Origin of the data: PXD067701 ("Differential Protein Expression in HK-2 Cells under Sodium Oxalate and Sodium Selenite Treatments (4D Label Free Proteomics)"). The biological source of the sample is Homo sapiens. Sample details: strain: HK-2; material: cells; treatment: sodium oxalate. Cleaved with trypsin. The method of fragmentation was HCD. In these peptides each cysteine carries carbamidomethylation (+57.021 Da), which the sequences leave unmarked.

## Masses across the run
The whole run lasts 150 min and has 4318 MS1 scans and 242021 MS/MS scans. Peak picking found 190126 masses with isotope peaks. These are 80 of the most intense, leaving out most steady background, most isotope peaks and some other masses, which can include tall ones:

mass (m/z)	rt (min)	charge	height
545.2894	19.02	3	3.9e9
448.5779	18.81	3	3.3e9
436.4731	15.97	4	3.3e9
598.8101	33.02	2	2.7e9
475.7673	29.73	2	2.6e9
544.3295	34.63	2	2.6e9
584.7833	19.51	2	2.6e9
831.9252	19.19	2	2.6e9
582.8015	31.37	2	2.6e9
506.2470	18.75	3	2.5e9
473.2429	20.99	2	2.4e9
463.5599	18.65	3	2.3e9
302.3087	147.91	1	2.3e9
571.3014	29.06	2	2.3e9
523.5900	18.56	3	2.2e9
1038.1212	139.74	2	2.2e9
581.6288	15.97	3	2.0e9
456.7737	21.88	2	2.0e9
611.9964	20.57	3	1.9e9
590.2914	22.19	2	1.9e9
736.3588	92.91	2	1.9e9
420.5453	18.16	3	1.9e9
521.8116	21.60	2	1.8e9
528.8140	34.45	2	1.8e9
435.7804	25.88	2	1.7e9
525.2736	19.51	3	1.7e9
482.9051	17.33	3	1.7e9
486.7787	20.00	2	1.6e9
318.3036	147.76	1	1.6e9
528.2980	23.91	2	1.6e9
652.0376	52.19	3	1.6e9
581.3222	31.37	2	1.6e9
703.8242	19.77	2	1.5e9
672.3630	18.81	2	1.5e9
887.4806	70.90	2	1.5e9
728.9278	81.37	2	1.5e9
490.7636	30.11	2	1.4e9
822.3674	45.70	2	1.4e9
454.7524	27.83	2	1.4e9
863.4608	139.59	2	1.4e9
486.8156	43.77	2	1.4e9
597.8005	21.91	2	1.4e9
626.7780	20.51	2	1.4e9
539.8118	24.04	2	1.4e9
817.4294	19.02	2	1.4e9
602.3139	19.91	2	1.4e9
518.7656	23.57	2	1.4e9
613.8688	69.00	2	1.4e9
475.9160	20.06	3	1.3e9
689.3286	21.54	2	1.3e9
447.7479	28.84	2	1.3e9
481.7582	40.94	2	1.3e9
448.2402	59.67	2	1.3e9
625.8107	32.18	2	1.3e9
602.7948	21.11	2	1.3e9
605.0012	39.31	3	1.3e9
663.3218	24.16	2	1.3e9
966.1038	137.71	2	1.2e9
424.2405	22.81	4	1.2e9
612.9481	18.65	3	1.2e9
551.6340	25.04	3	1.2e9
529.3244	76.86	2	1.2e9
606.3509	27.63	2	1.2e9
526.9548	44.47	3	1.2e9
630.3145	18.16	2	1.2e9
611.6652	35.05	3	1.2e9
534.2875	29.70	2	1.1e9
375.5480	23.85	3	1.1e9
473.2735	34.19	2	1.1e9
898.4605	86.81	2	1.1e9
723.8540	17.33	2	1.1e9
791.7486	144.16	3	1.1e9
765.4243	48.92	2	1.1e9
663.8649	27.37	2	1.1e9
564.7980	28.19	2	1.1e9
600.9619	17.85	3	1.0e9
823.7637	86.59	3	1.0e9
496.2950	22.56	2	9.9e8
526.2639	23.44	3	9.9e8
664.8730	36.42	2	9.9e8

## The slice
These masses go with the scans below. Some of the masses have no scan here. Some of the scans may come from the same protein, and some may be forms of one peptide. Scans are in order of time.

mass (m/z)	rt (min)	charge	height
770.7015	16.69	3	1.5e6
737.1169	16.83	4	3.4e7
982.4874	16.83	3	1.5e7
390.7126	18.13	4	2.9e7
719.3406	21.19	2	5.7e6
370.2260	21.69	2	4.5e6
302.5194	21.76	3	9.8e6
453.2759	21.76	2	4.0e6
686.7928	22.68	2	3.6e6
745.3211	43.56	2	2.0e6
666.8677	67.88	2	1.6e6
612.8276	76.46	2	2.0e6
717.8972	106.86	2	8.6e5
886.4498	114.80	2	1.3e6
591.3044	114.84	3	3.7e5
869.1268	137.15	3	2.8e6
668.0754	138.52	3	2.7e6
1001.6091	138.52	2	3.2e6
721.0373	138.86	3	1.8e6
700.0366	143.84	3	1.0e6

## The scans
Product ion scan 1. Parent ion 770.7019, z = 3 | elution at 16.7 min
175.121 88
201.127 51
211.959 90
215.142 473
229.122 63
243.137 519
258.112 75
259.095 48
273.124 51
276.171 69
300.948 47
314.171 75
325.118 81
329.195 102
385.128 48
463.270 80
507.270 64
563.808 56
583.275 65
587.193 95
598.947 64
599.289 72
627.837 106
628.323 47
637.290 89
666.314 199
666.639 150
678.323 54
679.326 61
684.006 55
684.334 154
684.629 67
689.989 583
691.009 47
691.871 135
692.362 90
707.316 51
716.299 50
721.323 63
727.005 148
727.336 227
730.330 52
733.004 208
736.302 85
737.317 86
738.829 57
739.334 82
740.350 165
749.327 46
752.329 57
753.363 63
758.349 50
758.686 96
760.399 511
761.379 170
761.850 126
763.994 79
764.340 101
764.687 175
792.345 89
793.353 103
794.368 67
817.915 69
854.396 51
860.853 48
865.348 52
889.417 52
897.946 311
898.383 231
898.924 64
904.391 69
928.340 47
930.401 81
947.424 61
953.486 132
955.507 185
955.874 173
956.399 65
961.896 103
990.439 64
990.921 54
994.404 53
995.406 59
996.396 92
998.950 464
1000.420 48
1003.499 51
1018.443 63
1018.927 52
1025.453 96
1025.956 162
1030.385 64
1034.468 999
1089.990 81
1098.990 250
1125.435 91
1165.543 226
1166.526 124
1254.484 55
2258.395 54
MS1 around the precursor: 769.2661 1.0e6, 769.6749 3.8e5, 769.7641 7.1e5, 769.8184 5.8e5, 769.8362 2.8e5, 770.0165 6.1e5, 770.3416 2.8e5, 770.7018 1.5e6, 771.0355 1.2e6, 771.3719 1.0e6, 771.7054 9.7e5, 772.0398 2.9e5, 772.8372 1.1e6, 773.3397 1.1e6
Rank 1: LEASDCDHQQNSPTLERPGR - high
From: Nicotinamide/nicotinic acid mononucleotide adenylyltransferase 1 (NMNAT1, Q9HAN9)
Interpreted peaks: y1 (175.121), a2 (215.142), b2 (243.137), b3 (314.171), y3 (329.195), y8(2+) (463.270), y10(2+) (563.808), y11(2+) (627.837), y18(3+) (689.989), y12(2+) (691.871), y19(3+) (733.004), y13(2+) (760.399), prec-H2O(3+) (764.687), b14(2+) (792.345), y14(2+) (817.915), y15-NH3(2+) (889.417), b16-H2O(2+) (904.391), b8 (928.340), y17-NH3(2+) (990.439), y17(2+) (998.950), y18-H2O(2+) (1025.453), y18-NH3(2+) (1025.956), y18(2+) (1034.468), y19-H2O(2+) (1089.990), y19(2+) (1098.990)

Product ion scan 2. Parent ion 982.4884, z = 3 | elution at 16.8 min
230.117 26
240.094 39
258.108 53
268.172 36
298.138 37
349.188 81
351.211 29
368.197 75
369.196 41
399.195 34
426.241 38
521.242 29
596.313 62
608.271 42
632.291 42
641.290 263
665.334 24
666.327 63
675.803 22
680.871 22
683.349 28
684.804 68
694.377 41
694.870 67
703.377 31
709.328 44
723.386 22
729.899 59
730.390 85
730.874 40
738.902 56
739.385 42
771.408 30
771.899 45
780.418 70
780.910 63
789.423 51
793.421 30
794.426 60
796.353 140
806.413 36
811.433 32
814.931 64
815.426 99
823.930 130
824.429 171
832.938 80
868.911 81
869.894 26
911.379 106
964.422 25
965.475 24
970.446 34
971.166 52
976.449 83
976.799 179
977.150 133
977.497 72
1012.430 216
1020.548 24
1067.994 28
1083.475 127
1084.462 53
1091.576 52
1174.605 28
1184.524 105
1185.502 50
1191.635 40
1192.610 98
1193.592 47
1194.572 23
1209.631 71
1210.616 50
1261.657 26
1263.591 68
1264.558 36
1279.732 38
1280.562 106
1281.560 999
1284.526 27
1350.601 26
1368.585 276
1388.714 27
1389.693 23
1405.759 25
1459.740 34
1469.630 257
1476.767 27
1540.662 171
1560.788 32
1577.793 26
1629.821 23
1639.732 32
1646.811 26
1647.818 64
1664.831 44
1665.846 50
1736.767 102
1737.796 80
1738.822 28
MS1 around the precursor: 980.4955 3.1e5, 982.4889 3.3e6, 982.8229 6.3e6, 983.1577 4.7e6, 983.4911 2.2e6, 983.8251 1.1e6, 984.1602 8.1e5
Rank 1: QEKPAEKPAETPVATSPTATDSTSGDSSR - high
From: UV excision repair protein RAD23 homolog B (RAD23B, P54727)
Interpreted peaks: a2 (230.117), b2-H2O (240.094), b2 (258.108), y3 (349.188), b3-H2O (368.197), PAET internal (399.195), EKPA internal (426.241), y5 (521.242), b11-H2O(2+) (596.313), y6 (608.271), y13-H2O(2+) (632.291), y13(2+) (641.290), b6-H2O (665.334), b6-NH3 (666.327), y14-H2O(2+) (675.803), b6 (683.349), y14(2+) (684.804), b13-H2O(2+) (694.377), b13-NH3(2+) (694.870), b13(2+) (703.377), y7 (709.328), b14-H2O(2+) (729.899), b14-NH3(2+) (730.390), b14(2+) (738.902), b15-H2O(2+) (780.418), b15-NH3(2+) (780.910), b15(2+) (789.423), b7-H2O (793.421), b7-NH3 (794.426), y8 (796.353), b7 (811.433), b16-H2O(2+) (823.930), b16-NH3(2+) (824.429), b16(2+) (832.938), y18(2+) (868.911), y9 (911.379), prec-H2O(3+) (976.449), prec-NH3(3+) (976.799), y10 (1012.430), y22(2+) (1067.994), y11 (1083.475), y12 (1184.524), b11-H2O (1191.635), b11-NH3 (1192.610), b11 (1209.631), y13-NH3 (1264.558), y13 (1281.560), y14-H2O (1350.601), y14 (1368.585), b13-NH3 (1388.714), b13 (1405.759), b14-NH3 (1459.740), y15 (1469.630), b14 (1476.767), y16 (1540.662), b15-NH3 (1560.788), b15 (1577.793), y17 (1639.732), b16-H2O (1646.811), b16-NH3 (1647.818), b16 (1664.831), b16+i (1665.846), y18 (1736.767)

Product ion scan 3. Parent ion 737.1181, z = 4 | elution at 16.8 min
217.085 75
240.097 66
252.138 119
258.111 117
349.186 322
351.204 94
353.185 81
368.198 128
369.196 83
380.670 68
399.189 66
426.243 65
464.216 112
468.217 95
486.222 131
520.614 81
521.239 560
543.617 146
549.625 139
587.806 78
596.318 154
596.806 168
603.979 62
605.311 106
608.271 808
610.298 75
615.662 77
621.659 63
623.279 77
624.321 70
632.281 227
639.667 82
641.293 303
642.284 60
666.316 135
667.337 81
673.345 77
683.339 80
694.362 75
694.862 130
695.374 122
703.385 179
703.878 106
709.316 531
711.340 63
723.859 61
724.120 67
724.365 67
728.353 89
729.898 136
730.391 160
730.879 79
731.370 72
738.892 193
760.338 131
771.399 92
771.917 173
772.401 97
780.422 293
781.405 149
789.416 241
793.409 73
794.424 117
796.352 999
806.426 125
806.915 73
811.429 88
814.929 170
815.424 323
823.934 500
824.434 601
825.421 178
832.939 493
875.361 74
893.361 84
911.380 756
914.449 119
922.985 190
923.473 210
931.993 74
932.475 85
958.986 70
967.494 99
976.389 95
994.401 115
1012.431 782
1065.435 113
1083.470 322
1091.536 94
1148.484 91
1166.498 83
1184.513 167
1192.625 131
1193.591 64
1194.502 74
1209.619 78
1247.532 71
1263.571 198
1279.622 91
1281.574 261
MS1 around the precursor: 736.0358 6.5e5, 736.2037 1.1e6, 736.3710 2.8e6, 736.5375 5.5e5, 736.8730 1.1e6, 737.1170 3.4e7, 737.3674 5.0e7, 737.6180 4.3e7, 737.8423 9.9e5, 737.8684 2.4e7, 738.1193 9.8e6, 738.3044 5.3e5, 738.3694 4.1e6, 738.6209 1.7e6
The same neutral mass as scan 2, at another charge and at about the same time. Recurring here: scan 2's y7, y8, y9, y10, y11, y12, y13 and y13(2+).
Rank 1: QEKPAEKPAETPVATSPTATDSTSGDSSR - high
From: UV excision repair protein RAD23 homolog B (RAD23B, P54727)
Interpreted peaks: TD internal (217.085), b2-H2O (240.097), b2 (258.111), y3 (349.186), b3-H2O (368.198), PAET internal (399.189), y4 (464.216), PTATD internal (486.222), y5 (521.239), b11-H2O(2+) (596.318), b11-NH3(2+) (596.806), b11(2+) (605.311), y6 (608.271), b18(3+) (621.659), y13-H2O(2+) (632.281), y13(2+) (641.293), b6-NH3 (666.316), b6 (683.339), b13-H2O(2+) (694.362), b13-NH3(2+) (694.862), b13(2+) (703.385), y7 (709.316), b14-H2O(2+) (729.898), b14-NH3(2+) (730.391), b14(2+) (738.892), b15-H2O(2+) (780.422), b15(2+) (789.416), b7-NH3 (794.424), y8 (796.352), b7 (811.429), b16-H2O(2+) (823.934), b16-NH3(2+) (824.434), b16(2+) (832.939), y9-H2O (893.361), y9 (911.380), b18-H2O(2+) (922.985), b18-NH3(2+) (923.473), b18(2+) (931.993), b19-NH3(2+) (958.986), b19(2+) (967.494), y10-H2O (994.401), y10 (1012.431), y11-H2O (1065.435), y11 (1083.470), b10-NH3 (1091.536), y12-H2O (1166.498), y12 (1184.513), b11 (1209.619), y13-H2O (1263.571), y13 (1281.574)

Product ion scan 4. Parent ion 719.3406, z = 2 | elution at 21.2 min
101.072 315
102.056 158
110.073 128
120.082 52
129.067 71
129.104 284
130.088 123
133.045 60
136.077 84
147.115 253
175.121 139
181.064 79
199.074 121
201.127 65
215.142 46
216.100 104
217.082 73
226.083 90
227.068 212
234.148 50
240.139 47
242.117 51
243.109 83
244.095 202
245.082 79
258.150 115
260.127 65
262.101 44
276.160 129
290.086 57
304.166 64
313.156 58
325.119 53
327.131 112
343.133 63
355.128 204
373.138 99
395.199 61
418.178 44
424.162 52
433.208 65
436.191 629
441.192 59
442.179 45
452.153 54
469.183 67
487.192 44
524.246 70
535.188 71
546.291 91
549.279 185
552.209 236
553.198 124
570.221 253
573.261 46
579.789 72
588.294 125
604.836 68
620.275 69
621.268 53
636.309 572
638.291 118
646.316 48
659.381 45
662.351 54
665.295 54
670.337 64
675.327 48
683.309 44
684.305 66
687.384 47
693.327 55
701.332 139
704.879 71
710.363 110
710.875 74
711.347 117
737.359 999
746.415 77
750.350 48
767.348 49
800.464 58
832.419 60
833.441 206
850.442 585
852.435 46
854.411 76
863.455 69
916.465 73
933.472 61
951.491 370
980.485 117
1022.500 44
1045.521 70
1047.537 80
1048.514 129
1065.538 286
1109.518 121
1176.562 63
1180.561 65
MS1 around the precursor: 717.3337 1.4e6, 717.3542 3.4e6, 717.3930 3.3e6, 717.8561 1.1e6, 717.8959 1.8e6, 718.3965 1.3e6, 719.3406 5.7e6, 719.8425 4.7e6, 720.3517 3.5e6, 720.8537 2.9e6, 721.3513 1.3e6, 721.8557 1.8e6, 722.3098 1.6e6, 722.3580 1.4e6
Rank 1: EDQNTLTSICEK - high
From: Exportin-2 (CSE1L, P55060)
Interpreted peaks: imm Q (101.072), a1 (102.056), y1-H2O (129.104), y1-NH3 (130.088), imm C(cam) (133.045), y1 (147.115), SI internal (201.127), TL internal (215.142), NT internal (216.100), a2 (217.082), b2-H2O (227.068), DQ internal (244.095), b2 (245.082), y2-H2O (258.150), y2 (276.160), CE internal (290.086), b3-H2O (355.128), b3 (373.138), y3-H2O (418.178), y3 (436.191), y4 (549.279), b5-H2O (570.221), y10-H2O(2+) (588.294), y5 (636.309), b6-H2O (683.309), y6 (737.359), y7 (850.442), y8-H2O (933.472), y8 (951.491), y9-H2O (1047.537), y9-NH3 (1048.514), y9 (1065.538), y10-NH3 (1176.562)

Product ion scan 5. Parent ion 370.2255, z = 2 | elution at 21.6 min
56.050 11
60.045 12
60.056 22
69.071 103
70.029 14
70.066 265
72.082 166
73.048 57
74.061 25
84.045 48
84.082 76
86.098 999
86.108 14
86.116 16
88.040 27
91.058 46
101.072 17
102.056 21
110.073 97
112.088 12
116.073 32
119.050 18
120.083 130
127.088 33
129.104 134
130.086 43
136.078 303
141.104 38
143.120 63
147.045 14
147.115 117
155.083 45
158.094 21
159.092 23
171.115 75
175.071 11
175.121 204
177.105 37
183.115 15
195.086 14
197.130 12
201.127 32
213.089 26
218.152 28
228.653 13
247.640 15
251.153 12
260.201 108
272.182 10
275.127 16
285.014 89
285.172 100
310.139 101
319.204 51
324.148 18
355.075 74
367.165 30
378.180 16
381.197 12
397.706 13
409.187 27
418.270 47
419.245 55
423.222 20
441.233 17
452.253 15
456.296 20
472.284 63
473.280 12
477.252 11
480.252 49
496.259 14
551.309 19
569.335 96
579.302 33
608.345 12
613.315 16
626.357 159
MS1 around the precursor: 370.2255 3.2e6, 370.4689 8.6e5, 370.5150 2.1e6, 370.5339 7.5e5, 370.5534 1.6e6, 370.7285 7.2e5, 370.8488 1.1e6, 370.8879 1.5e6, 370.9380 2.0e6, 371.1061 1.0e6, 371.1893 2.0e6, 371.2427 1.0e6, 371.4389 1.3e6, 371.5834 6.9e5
Rank 1: IGPPDIK - fairly high
From: Mitochondrial inner membrane m-AAA protease component AFG3L2 (AFG3L2, Q9Y4W6)
Interpreted peaks: imm P (70.066), imm K-NH3 (84.082), imm L/I (86.098), imm D (88.040), GP-CO internal (127.088), y1-H2O (129.104), y1-NH3 (130.086), a2 (143.120), y1 (147.115), GP internal (155.083), b2 (171.115), PD internal (213.089), y2 (260.201), y5(2+) (285.172), GPPD internal (367.165), y4 (472.284), b5 (480.252), y5 (569.335), y6-H2O (608.345), y6 (626.357)

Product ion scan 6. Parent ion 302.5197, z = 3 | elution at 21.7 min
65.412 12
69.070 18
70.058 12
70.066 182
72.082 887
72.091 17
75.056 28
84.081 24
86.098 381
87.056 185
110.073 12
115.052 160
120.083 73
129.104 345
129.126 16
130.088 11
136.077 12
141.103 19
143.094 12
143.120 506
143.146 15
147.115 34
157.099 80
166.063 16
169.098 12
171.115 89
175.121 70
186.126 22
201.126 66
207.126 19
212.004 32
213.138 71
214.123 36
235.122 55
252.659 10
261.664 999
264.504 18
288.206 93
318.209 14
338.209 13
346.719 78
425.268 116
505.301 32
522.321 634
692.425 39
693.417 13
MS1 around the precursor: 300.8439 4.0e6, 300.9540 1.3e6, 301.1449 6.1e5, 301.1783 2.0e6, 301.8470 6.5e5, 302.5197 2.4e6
Rank 1: GGVGIPHIR - high
From: Casein kinase I isoform alpha (CSNK1A1, P48729)
Interpreted peaks: imm P (70.066), imm V (72.082), imm L/I (86.098), a2 (87.056), imm H (110.073), b2 (115.052), GV-CO internal (129.104), GI-CO internal (143.120), GV internal (157.099), GI internal (171.115), y1 (175.121), a3 (186.126), PH-CO internal (207.126), y3(2+) (213.138), b3 (214.123), PH internal (235.122), y4(2+) (261.664), y7(3+) (264.504), y2 (288.206), y5(2+) (318.209), y6-NH3(2+) (338.209), y6(2+) (346.719), y3 (425.268), y4-NH3 (505.301), y4 (522.321), y6 (692.425)

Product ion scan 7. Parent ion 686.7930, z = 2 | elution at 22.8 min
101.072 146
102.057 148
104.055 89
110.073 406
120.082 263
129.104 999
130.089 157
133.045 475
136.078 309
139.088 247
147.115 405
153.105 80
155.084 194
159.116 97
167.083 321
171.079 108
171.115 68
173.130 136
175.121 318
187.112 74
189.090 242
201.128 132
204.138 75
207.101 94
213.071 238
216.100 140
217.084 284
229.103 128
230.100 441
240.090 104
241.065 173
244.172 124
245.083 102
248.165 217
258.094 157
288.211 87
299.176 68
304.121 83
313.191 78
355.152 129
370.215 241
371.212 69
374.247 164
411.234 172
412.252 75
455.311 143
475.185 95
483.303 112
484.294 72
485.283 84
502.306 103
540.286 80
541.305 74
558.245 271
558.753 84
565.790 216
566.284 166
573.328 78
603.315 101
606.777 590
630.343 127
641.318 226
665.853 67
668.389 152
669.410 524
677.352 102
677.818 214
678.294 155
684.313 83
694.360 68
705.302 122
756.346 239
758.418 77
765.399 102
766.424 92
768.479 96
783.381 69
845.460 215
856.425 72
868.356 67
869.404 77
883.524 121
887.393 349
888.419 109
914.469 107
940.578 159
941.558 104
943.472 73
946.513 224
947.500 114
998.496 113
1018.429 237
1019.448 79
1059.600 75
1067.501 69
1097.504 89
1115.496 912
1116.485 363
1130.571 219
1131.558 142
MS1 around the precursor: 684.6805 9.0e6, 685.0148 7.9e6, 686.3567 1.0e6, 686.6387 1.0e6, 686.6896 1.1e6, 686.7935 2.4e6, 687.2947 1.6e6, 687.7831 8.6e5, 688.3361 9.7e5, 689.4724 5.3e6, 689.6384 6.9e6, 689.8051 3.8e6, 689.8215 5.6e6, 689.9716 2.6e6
Rank 1: CPPMMDTEYTK - high
From: Exportin-2 (CSE1L, P55060)
Interpreted peaks: imm E (102.057), imm M (104.055), y1-H2O (129.104), y1-NH3 (130.089), a1 (133.045), imm Y (136.078), y1 (147.115), a2 (230.100), y2 (248.165), b2 (258.094), b3 (355.152), y3 (411.234), y9(2+) (558.245), y10(2+) (606.777), y5 (641.318), y6 (756.346), y7 (887.393), y8 (1018.429), y9 (1115.496)

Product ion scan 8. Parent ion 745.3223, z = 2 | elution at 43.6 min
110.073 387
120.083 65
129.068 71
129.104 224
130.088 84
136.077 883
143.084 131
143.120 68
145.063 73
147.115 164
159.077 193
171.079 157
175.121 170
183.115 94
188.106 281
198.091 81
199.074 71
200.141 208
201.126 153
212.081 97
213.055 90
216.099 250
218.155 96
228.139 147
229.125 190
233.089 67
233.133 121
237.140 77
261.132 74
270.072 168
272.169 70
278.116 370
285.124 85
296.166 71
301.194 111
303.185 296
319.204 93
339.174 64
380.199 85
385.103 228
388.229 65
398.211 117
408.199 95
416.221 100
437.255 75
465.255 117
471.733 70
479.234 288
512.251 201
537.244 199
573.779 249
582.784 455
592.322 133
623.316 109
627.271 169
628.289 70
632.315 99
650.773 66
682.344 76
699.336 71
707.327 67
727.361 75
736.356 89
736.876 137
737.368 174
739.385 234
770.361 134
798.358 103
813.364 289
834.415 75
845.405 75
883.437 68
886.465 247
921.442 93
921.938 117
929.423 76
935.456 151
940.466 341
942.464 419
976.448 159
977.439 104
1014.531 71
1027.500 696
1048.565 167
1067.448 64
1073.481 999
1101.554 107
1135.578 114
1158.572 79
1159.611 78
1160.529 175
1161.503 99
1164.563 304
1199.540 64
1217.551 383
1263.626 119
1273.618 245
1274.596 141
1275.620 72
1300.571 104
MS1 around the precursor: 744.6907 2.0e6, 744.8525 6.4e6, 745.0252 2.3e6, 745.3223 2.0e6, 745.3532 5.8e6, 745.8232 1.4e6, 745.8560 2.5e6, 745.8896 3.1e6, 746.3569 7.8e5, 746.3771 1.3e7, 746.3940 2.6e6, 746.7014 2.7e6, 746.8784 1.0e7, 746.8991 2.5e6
Rank 1: DN(-nh3)GDYPYFETSAK - low
From: Ras-related protein Rab-9A (RAB9A, P51151), if the peptide is right
Interpreted peaks: imm F (120.083), y1-H2O (129.104), y1-NH3 (130.088), imm Y (136.077), y1 (147.115), y2-H2O (200.141), y2-NH3 (201.126), b2 (213.055), y2 (218.155), b3 (270.072), b4 (385.103), y4-H2O (388.229), y8(2+) (471.733), y6 (682.344), y7 (845.405), y8 (942.464)

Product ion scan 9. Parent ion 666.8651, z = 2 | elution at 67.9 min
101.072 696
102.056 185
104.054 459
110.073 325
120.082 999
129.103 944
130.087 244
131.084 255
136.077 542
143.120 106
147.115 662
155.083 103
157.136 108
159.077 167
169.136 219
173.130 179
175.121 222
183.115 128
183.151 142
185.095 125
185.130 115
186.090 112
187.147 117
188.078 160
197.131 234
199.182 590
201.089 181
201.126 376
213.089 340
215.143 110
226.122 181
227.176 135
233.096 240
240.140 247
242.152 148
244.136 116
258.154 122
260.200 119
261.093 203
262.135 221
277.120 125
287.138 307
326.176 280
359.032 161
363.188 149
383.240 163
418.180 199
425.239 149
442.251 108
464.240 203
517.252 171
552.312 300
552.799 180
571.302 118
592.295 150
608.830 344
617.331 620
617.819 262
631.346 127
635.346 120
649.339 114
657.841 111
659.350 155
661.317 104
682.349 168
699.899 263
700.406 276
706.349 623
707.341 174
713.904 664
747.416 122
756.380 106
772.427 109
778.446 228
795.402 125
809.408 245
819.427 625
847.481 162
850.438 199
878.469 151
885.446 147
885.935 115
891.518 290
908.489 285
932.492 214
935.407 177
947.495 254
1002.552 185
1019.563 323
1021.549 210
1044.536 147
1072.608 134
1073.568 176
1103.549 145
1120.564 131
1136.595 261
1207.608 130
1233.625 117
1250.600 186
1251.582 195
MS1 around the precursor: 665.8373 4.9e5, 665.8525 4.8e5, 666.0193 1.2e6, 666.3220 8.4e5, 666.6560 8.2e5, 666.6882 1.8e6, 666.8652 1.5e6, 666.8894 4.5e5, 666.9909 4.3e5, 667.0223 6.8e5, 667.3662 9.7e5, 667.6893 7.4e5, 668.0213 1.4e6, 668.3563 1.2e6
Rank 1: VPDLVQEYIEK - high
From: Nicotinamide/nicotinic acid mononucleotide adenylyltransferase 1 (NMNAT1, Q9HAN9)
Interpreted peaks: imm Q (101.072), imm E (102.056), y1-H2O (129.103), y1-NH3 (130.087), imm Y (136.077), y1 (147.115), a2 (169.136), b2 (197.131), b4 (425.239), y4 (552.312), y10(2+) (617.331), b6-NH3 (635.346), prec-H2O(2+) (657.841), y6 (809.408), y7 (908.489), y8 (1021.549), y9 (1136.595), y10 (1233.625)

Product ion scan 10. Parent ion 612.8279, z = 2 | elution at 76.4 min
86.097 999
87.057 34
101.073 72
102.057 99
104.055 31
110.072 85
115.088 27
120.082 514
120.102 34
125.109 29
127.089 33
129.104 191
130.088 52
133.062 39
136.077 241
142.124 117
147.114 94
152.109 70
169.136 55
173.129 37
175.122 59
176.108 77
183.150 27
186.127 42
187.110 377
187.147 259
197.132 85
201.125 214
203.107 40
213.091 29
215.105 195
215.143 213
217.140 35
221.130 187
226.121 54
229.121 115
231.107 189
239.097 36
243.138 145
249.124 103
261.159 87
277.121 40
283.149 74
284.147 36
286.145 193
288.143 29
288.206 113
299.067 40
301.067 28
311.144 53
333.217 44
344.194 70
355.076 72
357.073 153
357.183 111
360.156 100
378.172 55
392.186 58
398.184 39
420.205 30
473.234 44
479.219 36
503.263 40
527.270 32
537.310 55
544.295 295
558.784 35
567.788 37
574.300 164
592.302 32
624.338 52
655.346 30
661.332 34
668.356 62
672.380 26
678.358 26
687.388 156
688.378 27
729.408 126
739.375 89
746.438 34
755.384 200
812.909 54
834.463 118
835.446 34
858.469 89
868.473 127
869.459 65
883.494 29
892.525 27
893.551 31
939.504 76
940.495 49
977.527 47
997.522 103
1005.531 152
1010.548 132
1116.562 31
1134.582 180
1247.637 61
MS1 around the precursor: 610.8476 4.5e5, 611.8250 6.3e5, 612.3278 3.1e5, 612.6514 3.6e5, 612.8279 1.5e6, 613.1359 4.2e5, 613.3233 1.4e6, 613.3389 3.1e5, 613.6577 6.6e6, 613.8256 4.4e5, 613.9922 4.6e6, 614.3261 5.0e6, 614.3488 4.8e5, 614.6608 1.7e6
Rank 1: DVAALSMGFSVK - high
From: Renin receptor (ATP6AP2, O75787)
Interpreted peaks: imm L/I (86.097), imm M (104.055), imm F (120.082), y1-H2O (129.104), y1-NH3 (130.088), y1 (147.114), a2 (187.110), b2 (215.105), b3 (286.145), y3 (333.217), b4 (357.183), y5 (537.310), y6 (668.356), y7 (755.384), y8 (868.473), y9 (939.504), y10 (1010.548)

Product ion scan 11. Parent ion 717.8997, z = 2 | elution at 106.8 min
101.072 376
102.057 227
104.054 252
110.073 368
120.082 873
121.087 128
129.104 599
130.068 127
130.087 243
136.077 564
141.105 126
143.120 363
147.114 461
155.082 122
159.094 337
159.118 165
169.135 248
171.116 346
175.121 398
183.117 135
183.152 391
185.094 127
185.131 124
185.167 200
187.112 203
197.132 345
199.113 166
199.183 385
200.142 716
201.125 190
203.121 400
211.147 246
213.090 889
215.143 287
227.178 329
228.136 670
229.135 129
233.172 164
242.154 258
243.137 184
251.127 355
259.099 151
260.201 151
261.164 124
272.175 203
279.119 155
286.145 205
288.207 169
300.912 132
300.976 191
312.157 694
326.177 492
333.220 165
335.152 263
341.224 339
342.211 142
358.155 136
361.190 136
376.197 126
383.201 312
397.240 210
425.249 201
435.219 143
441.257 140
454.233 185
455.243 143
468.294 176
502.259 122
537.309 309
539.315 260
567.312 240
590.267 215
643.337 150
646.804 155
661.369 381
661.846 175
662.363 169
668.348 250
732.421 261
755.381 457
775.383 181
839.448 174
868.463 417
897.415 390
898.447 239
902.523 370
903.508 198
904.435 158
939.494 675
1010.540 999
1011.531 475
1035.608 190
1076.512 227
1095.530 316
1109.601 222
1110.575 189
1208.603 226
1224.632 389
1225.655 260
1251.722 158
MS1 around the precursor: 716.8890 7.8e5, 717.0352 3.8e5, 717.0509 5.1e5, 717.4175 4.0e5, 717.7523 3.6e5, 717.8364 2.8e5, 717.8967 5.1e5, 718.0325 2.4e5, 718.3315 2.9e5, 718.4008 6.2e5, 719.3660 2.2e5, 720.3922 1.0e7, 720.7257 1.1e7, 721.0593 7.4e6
Against scan 10, this peptide measures about 210.14 Da heavier. The peaks in common include that scan's y1, y3, y5, y6, y7, y8, y9 and y10. Moved by the same mass: scan 10's b2 to 425.249 (b4 here), b4 to 567.312 (b6 here).
Rank 1: IPDVAALSMGFSVK - high
From: Renin receptor (ATP6AP2, O75787)
Interpreted peaks: imm M (104.054), imm F (120.082), imm F+i (121.087), y1-H2O (129.104), y1-NH3 (130.087), y1 (147.114), a2 (183.152), b2 (211.147), PDV internal (312.157), b3 (326.177), y3 (333.220), b4 (425.249), PDVAA internal (454.233), y5 (537.309), b6 (567.312), y6 (668.348), y7 (755.381), y8 (868.463), y9 (939.494), y10 (1010.540), y11 (1109.601), y12 (1224.632)

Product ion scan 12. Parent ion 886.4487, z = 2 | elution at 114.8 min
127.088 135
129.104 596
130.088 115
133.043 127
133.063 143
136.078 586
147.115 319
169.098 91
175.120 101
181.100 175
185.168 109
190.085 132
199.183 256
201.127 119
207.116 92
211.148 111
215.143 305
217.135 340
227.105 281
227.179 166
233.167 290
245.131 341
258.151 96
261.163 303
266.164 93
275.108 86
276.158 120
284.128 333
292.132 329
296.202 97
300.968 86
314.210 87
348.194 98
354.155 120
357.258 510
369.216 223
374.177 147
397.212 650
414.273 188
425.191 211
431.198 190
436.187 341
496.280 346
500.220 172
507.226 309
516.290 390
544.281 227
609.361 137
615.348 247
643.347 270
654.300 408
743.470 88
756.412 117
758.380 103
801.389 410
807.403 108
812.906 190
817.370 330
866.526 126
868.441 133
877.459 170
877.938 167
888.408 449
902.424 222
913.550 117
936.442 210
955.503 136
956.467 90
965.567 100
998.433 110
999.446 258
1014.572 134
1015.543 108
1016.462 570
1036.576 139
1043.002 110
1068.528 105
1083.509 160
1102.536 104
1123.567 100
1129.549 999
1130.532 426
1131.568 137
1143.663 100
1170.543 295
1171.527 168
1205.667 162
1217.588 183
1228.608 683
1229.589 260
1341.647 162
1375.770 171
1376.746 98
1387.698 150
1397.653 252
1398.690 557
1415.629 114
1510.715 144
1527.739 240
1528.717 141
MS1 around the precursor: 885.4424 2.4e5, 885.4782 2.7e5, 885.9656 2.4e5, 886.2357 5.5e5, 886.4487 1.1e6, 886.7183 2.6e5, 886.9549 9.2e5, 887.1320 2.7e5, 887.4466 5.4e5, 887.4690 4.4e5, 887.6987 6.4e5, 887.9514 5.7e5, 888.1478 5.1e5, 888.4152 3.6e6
Rank 1: FPEGLVIQAYFACEK - high
From: UV excision repair protein RAD23 homolog B (RAD23B, P54727)
Interpreted peaks: y1-H2O (129.104), y1-NH3 (130.088), imm C(cam) (133.043), imm Y (136.078), y1 (147.115), a2 (217.135), b2 (245.131), y2-H2O (258.151), y2 (276.158), PEG internal (284.128), b3 (374.177), PEGL internal (397.212), b4 (431.198), y3 (436.187), PEGLV internal (496.280), y8-NH3(2+) (500.220), y4 (507.226), a5 (516.290), b5 (544.281), b6 (643.347), y5 (654.300), y14(2+) (812.906), y6 (817.370), prec-H2O(2+) (877.459), prec-NH3(2+) (877.938), y7 (888.408), y8-H2O (998.433), y8-NH3 (999.446), y8 (1016.462), y9 (1129.549), y10 (1228.608), y12 (1398.690), y13-NH3 (1510.715), y13 (1527.739)

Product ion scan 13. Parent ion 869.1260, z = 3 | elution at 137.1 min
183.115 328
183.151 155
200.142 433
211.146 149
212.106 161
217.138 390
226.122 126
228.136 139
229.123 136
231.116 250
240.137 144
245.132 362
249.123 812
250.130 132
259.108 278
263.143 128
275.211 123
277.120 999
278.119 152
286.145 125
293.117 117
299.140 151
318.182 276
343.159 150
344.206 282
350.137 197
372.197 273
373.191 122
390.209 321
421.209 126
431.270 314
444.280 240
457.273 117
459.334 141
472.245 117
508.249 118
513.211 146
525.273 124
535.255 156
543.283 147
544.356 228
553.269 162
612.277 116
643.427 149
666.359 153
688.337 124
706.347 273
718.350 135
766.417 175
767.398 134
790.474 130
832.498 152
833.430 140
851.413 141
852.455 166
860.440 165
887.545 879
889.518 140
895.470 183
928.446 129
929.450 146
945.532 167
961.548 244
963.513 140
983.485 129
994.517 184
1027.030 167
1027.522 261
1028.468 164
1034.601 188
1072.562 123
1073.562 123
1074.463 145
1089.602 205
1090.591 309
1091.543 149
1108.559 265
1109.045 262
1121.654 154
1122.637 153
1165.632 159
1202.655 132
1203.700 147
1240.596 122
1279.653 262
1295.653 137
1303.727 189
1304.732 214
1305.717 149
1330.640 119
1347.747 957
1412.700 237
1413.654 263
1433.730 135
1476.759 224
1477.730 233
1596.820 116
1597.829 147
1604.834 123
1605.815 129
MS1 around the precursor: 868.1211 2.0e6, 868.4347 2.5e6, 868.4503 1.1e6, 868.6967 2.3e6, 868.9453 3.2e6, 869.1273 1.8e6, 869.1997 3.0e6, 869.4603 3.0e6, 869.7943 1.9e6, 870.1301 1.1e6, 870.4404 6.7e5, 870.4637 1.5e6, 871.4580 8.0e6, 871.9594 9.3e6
Rank 1: EFIYYADVKEPESFPFVILGNK - high
From: Ras-related protein Rab-9A (RAB9A, P51151)
Interpreted peaks: a2 (249.123), b2-H2O (259.108), b2 (277.120), y3 (318.182), YAD internal (350.137), b3-H2O (372.197), b3 (390.209), y4 (431.270), y8(2+) (444.280), DVKE internal (472.245), a4 (525.273), b4-H2O (535.255), y5 (544.356), b4 (553.269), y6 (643.427), y7 (790.474), y8 (887.545), y18(2+) (1027.030), y9 (1034.601), y19(2+) (1108.559), y10 (1121.654), b10-H2O (1240.596), y12 (1347.747), y13 (1476.759)

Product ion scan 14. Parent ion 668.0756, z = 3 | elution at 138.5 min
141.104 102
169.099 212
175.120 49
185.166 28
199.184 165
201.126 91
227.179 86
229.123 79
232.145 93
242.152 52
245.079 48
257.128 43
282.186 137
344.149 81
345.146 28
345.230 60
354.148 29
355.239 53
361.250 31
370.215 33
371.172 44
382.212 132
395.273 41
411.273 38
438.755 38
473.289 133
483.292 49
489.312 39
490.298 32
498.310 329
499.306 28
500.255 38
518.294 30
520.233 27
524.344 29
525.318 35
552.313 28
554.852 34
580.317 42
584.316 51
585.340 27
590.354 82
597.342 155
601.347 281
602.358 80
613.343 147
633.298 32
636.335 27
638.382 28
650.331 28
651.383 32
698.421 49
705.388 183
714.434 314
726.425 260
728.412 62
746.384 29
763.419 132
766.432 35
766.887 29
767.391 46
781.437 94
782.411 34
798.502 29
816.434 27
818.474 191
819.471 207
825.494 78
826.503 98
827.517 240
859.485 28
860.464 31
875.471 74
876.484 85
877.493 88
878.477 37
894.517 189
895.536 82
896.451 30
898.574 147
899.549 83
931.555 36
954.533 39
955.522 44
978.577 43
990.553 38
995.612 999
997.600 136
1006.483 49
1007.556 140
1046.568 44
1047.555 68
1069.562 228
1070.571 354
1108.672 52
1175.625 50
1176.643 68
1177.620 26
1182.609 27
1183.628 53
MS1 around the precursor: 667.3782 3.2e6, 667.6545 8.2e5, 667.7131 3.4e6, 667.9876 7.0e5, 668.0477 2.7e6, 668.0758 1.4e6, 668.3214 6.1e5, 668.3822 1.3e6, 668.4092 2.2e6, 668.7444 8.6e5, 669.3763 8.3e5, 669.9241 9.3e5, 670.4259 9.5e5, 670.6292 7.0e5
Rank 1: IIQQNPSLLPALLQQIGR - high
From: UV excision repair protein RAD23 homolog B (RAD23B, P54727)
Interpreted peaks: PA-CO internal (141.104), PA internal (169.099), y1 (175.120), a2 (199.184), SL internal (201.126), b2 (227.179), y2 (232.145), IQ internal (242.152), QQ internal (257.128), LPA internal (282.186), y3 (345.230), b3 (355.239), IQQ internal (370.215), QQN internal (371.172), LLPA internal (395.273), y4 (473.289), b4 (483.292), y9(2+) (498.310), y10(2+) (554.852), b5-NH3 (580.317), y5-NH3 (584.316), b5 (597.342), y5 (601.347), y6 (714.434), b7-H2O (763.419), b7 (781.437), y7 (827.517), b8-NH3 (877.493), b8 (894.517), y9-NH3 (978.577), y9 (995.612)

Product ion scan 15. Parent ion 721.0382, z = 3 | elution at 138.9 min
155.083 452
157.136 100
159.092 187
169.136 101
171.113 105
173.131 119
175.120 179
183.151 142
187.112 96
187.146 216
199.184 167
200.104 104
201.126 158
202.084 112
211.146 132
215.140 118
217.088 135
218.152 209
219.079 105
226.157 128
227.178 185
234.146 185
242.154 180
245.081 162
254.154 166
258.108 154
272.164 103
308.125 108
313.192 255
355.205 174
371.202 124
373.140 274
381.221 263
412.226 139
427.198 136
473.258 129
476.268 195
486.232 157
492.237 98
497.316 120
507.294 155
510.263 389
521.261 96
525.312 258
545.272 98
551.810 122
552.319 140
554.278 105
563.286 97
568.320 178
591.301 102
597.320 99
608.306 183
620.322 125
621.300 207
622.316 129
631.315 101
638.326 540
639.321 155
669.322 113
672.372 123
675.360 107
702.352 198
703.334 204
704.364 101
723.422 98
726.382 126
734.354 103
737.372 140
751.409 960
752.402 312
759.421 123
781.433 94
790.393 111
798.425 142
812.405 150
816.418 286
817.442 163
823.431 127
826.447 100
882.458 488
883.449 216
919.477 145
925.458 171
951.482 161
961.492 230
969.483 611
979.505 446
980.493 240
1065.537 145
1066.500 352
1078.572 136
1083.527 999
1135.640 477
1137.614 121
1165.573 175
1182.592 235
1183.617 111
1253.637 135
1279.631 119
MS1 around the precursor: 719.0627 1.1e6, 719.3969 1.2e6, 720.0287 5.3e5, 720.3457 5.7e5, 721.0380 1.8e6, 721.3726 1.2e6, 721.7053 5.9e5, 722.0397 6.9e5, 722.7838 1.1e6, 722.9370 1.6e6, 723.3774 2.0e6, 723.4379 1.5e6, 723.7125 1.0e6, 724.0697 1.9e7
Rank 1: GPVTGIFSGYVNSMLQEYAK - high
From: Exportin-2 (CSE1L, P55060)
Interpreted peaks: b2 (155.083), GI internal (171.113), y2-NH3 (201.126), NS internal (202.084), y2 (218.152), a3 (226.157), LQ internal (242.154), b3 (254.154), TGI internal (272.164), b4 (355.205), y3 (381.221), b5 (412.226), a6 (497.316), b6-H2O (507.294), y4 (510.263), b6 (525.312), y5-H2O (620.322), y5-NH3 (621.300), y5 (638.326), b7 (672.372), y6 (751.409), b8 (759.421), b9-H2O (798.425), y7 (882.458), y8-H2O (951.482), b10-H2O (961.492), y8 (969.483), b10 (979.505), y9-H2O (1065.537), y9-NH3 (1066.500), b11 (1078.572), y9 (1083.527), y10-NH3 (1165.573), y10 (1182.592), b13 (1279.631)

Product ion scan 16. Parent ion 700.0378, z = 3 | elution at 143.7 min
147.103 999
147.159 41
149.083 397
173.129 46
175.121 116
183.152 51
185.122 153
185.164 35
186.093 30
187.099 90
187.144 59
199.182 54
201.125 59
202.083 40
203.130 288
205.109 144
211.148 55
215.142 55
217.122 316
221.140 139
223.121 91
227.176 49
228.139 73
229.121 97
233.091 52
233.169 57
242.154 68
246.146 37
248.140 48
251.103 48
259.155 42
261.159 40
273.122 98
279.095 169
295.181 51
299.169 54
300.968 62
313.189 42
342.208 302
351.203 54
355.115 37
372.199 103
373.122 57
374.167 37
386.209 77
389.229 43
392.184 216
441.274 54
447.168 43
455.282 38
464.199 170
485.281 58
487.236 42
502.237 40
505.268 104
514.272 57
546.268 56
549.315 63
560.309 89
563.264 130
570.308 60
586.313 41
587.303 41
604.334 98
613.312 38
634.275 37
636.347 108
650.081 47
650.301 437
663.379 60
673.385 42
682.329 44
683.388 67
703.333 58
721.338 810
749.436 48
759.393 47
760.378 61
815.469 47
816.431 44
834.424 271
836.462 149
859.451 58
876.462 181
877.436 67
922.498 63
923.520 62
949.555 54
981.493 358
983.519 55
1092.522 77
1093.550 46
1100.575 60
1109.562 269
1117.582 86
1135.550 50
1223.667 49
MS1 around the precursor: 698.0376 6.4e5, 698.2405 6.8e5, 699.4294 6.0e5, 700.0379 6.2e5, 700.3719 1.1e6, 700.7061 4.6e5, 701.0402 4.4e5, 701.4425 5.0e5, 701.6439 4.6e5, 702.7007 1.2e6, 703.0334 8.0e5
Rank 1: YDLLVSNAIQFLASVCER - high
From: Exportin-2 (CSE1L, P55060)
Interpreted peaks: y1 (175.121), a2 (251.103), SNA internal (273.122), b2 (279.095), AIQ internal (313.189), DLL internal (342.208), b3-H2O (374.167), SNAI internal (386.209), b3 (392.184), DLLV internal (441.274), y3-NH3 (447.168), y3 (464.199), b4 (505.268), y9-H2O(2+) (546.268), y4 (563.264), b5-H2O (586.313), b5 (604.334), y5 (650.301), y6-H2O (703.333), y6 (721.338), y7 (834.424), b8 (876.462), y8 (981.493), y9-NH3 (1092.522), b10-NH3 (1100.575), y9 (1109.562), b10 (1117.582)

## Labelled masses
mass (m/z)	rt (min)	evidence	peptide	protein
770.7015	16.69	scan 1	LEASDCDHQQNSPTLERPGR	NMNAT1
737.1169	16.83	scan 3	QEKPAEKPAETPVATSPTATDSTSGDSSR	RAD23B
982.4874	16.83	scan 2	QEKPAEKPAETPVATSPTATDSTSGDSSR	RAD23B
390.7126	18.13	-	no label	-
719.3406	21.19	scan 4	EDQNTLTSICEK	CSE1L
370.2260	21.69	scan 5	IGPPDIK	AFG3L2
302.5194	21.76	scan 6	GGVGIPHIR	CSNK1A1
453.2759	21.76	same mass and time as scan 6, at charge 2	GGVGIPHIR	CSNK1A1
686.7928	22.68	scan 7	CPPMMDTEYTK	CSE1L
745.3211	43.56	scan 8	DN(-nh3)GDYPYFETSAK (only a guess)	RAB9A, if the peptide is right
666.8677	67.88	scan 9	VPDLVQEYIEK	NMNAT1
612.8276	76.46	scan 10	DVAALSMGFSVK	ATP6AP2
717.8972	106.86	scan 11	IPDVAALSMGFSVK	ATP6AP2
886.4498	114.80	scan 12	FPEGLVIQAYFACEK	RAD23B
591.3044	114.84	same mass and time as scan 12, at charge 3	FPEGLVIQAYFACEK	RAD23B
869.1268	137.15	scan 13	EFIYYADVKEPESFPFVILGNK	RAB9A
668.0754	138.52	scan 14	IIQQNPSLLPALLQQIGR	RAD23B
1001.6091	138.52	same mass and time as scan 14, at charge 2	IIQQNPSLLPALLQQIGR	RAD23B
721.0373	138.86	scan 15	GPVTGIFSGYVNSMLQEYAK	CSE1L
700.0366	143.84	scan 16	YDLLVSNAIQFLASVCER	CSE1L

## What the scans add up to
- Scans 1 and 9: 2 peptides of Nicotinamide/nicotinic acid mononucleotide adenylyltransferase 1 (NMNAT1, Q9HAN9). These scans cover residues 106-125 and 240-250 of its 279 residues.
- Scans 2, 3, 12 and 14: 3 peptides of UV excision repair protein RAD23 homolog B (RAD23B, P54727). These scans cover residues 145-173, 291-308 and 378-392 of its 409 residues.
- Scans 4, 7, 15 and 16: 4 peptides of Exportin-2 (CSE1L, P55060). These scans cover residues 310-327, 335-346, 399-418 and 853-863 of its 971 residues.
- Scans 10 and 11: 2 peptides of Renin receptor (ATP6AP2, O75787). These scans cover residues 42-55 of its 350 residues.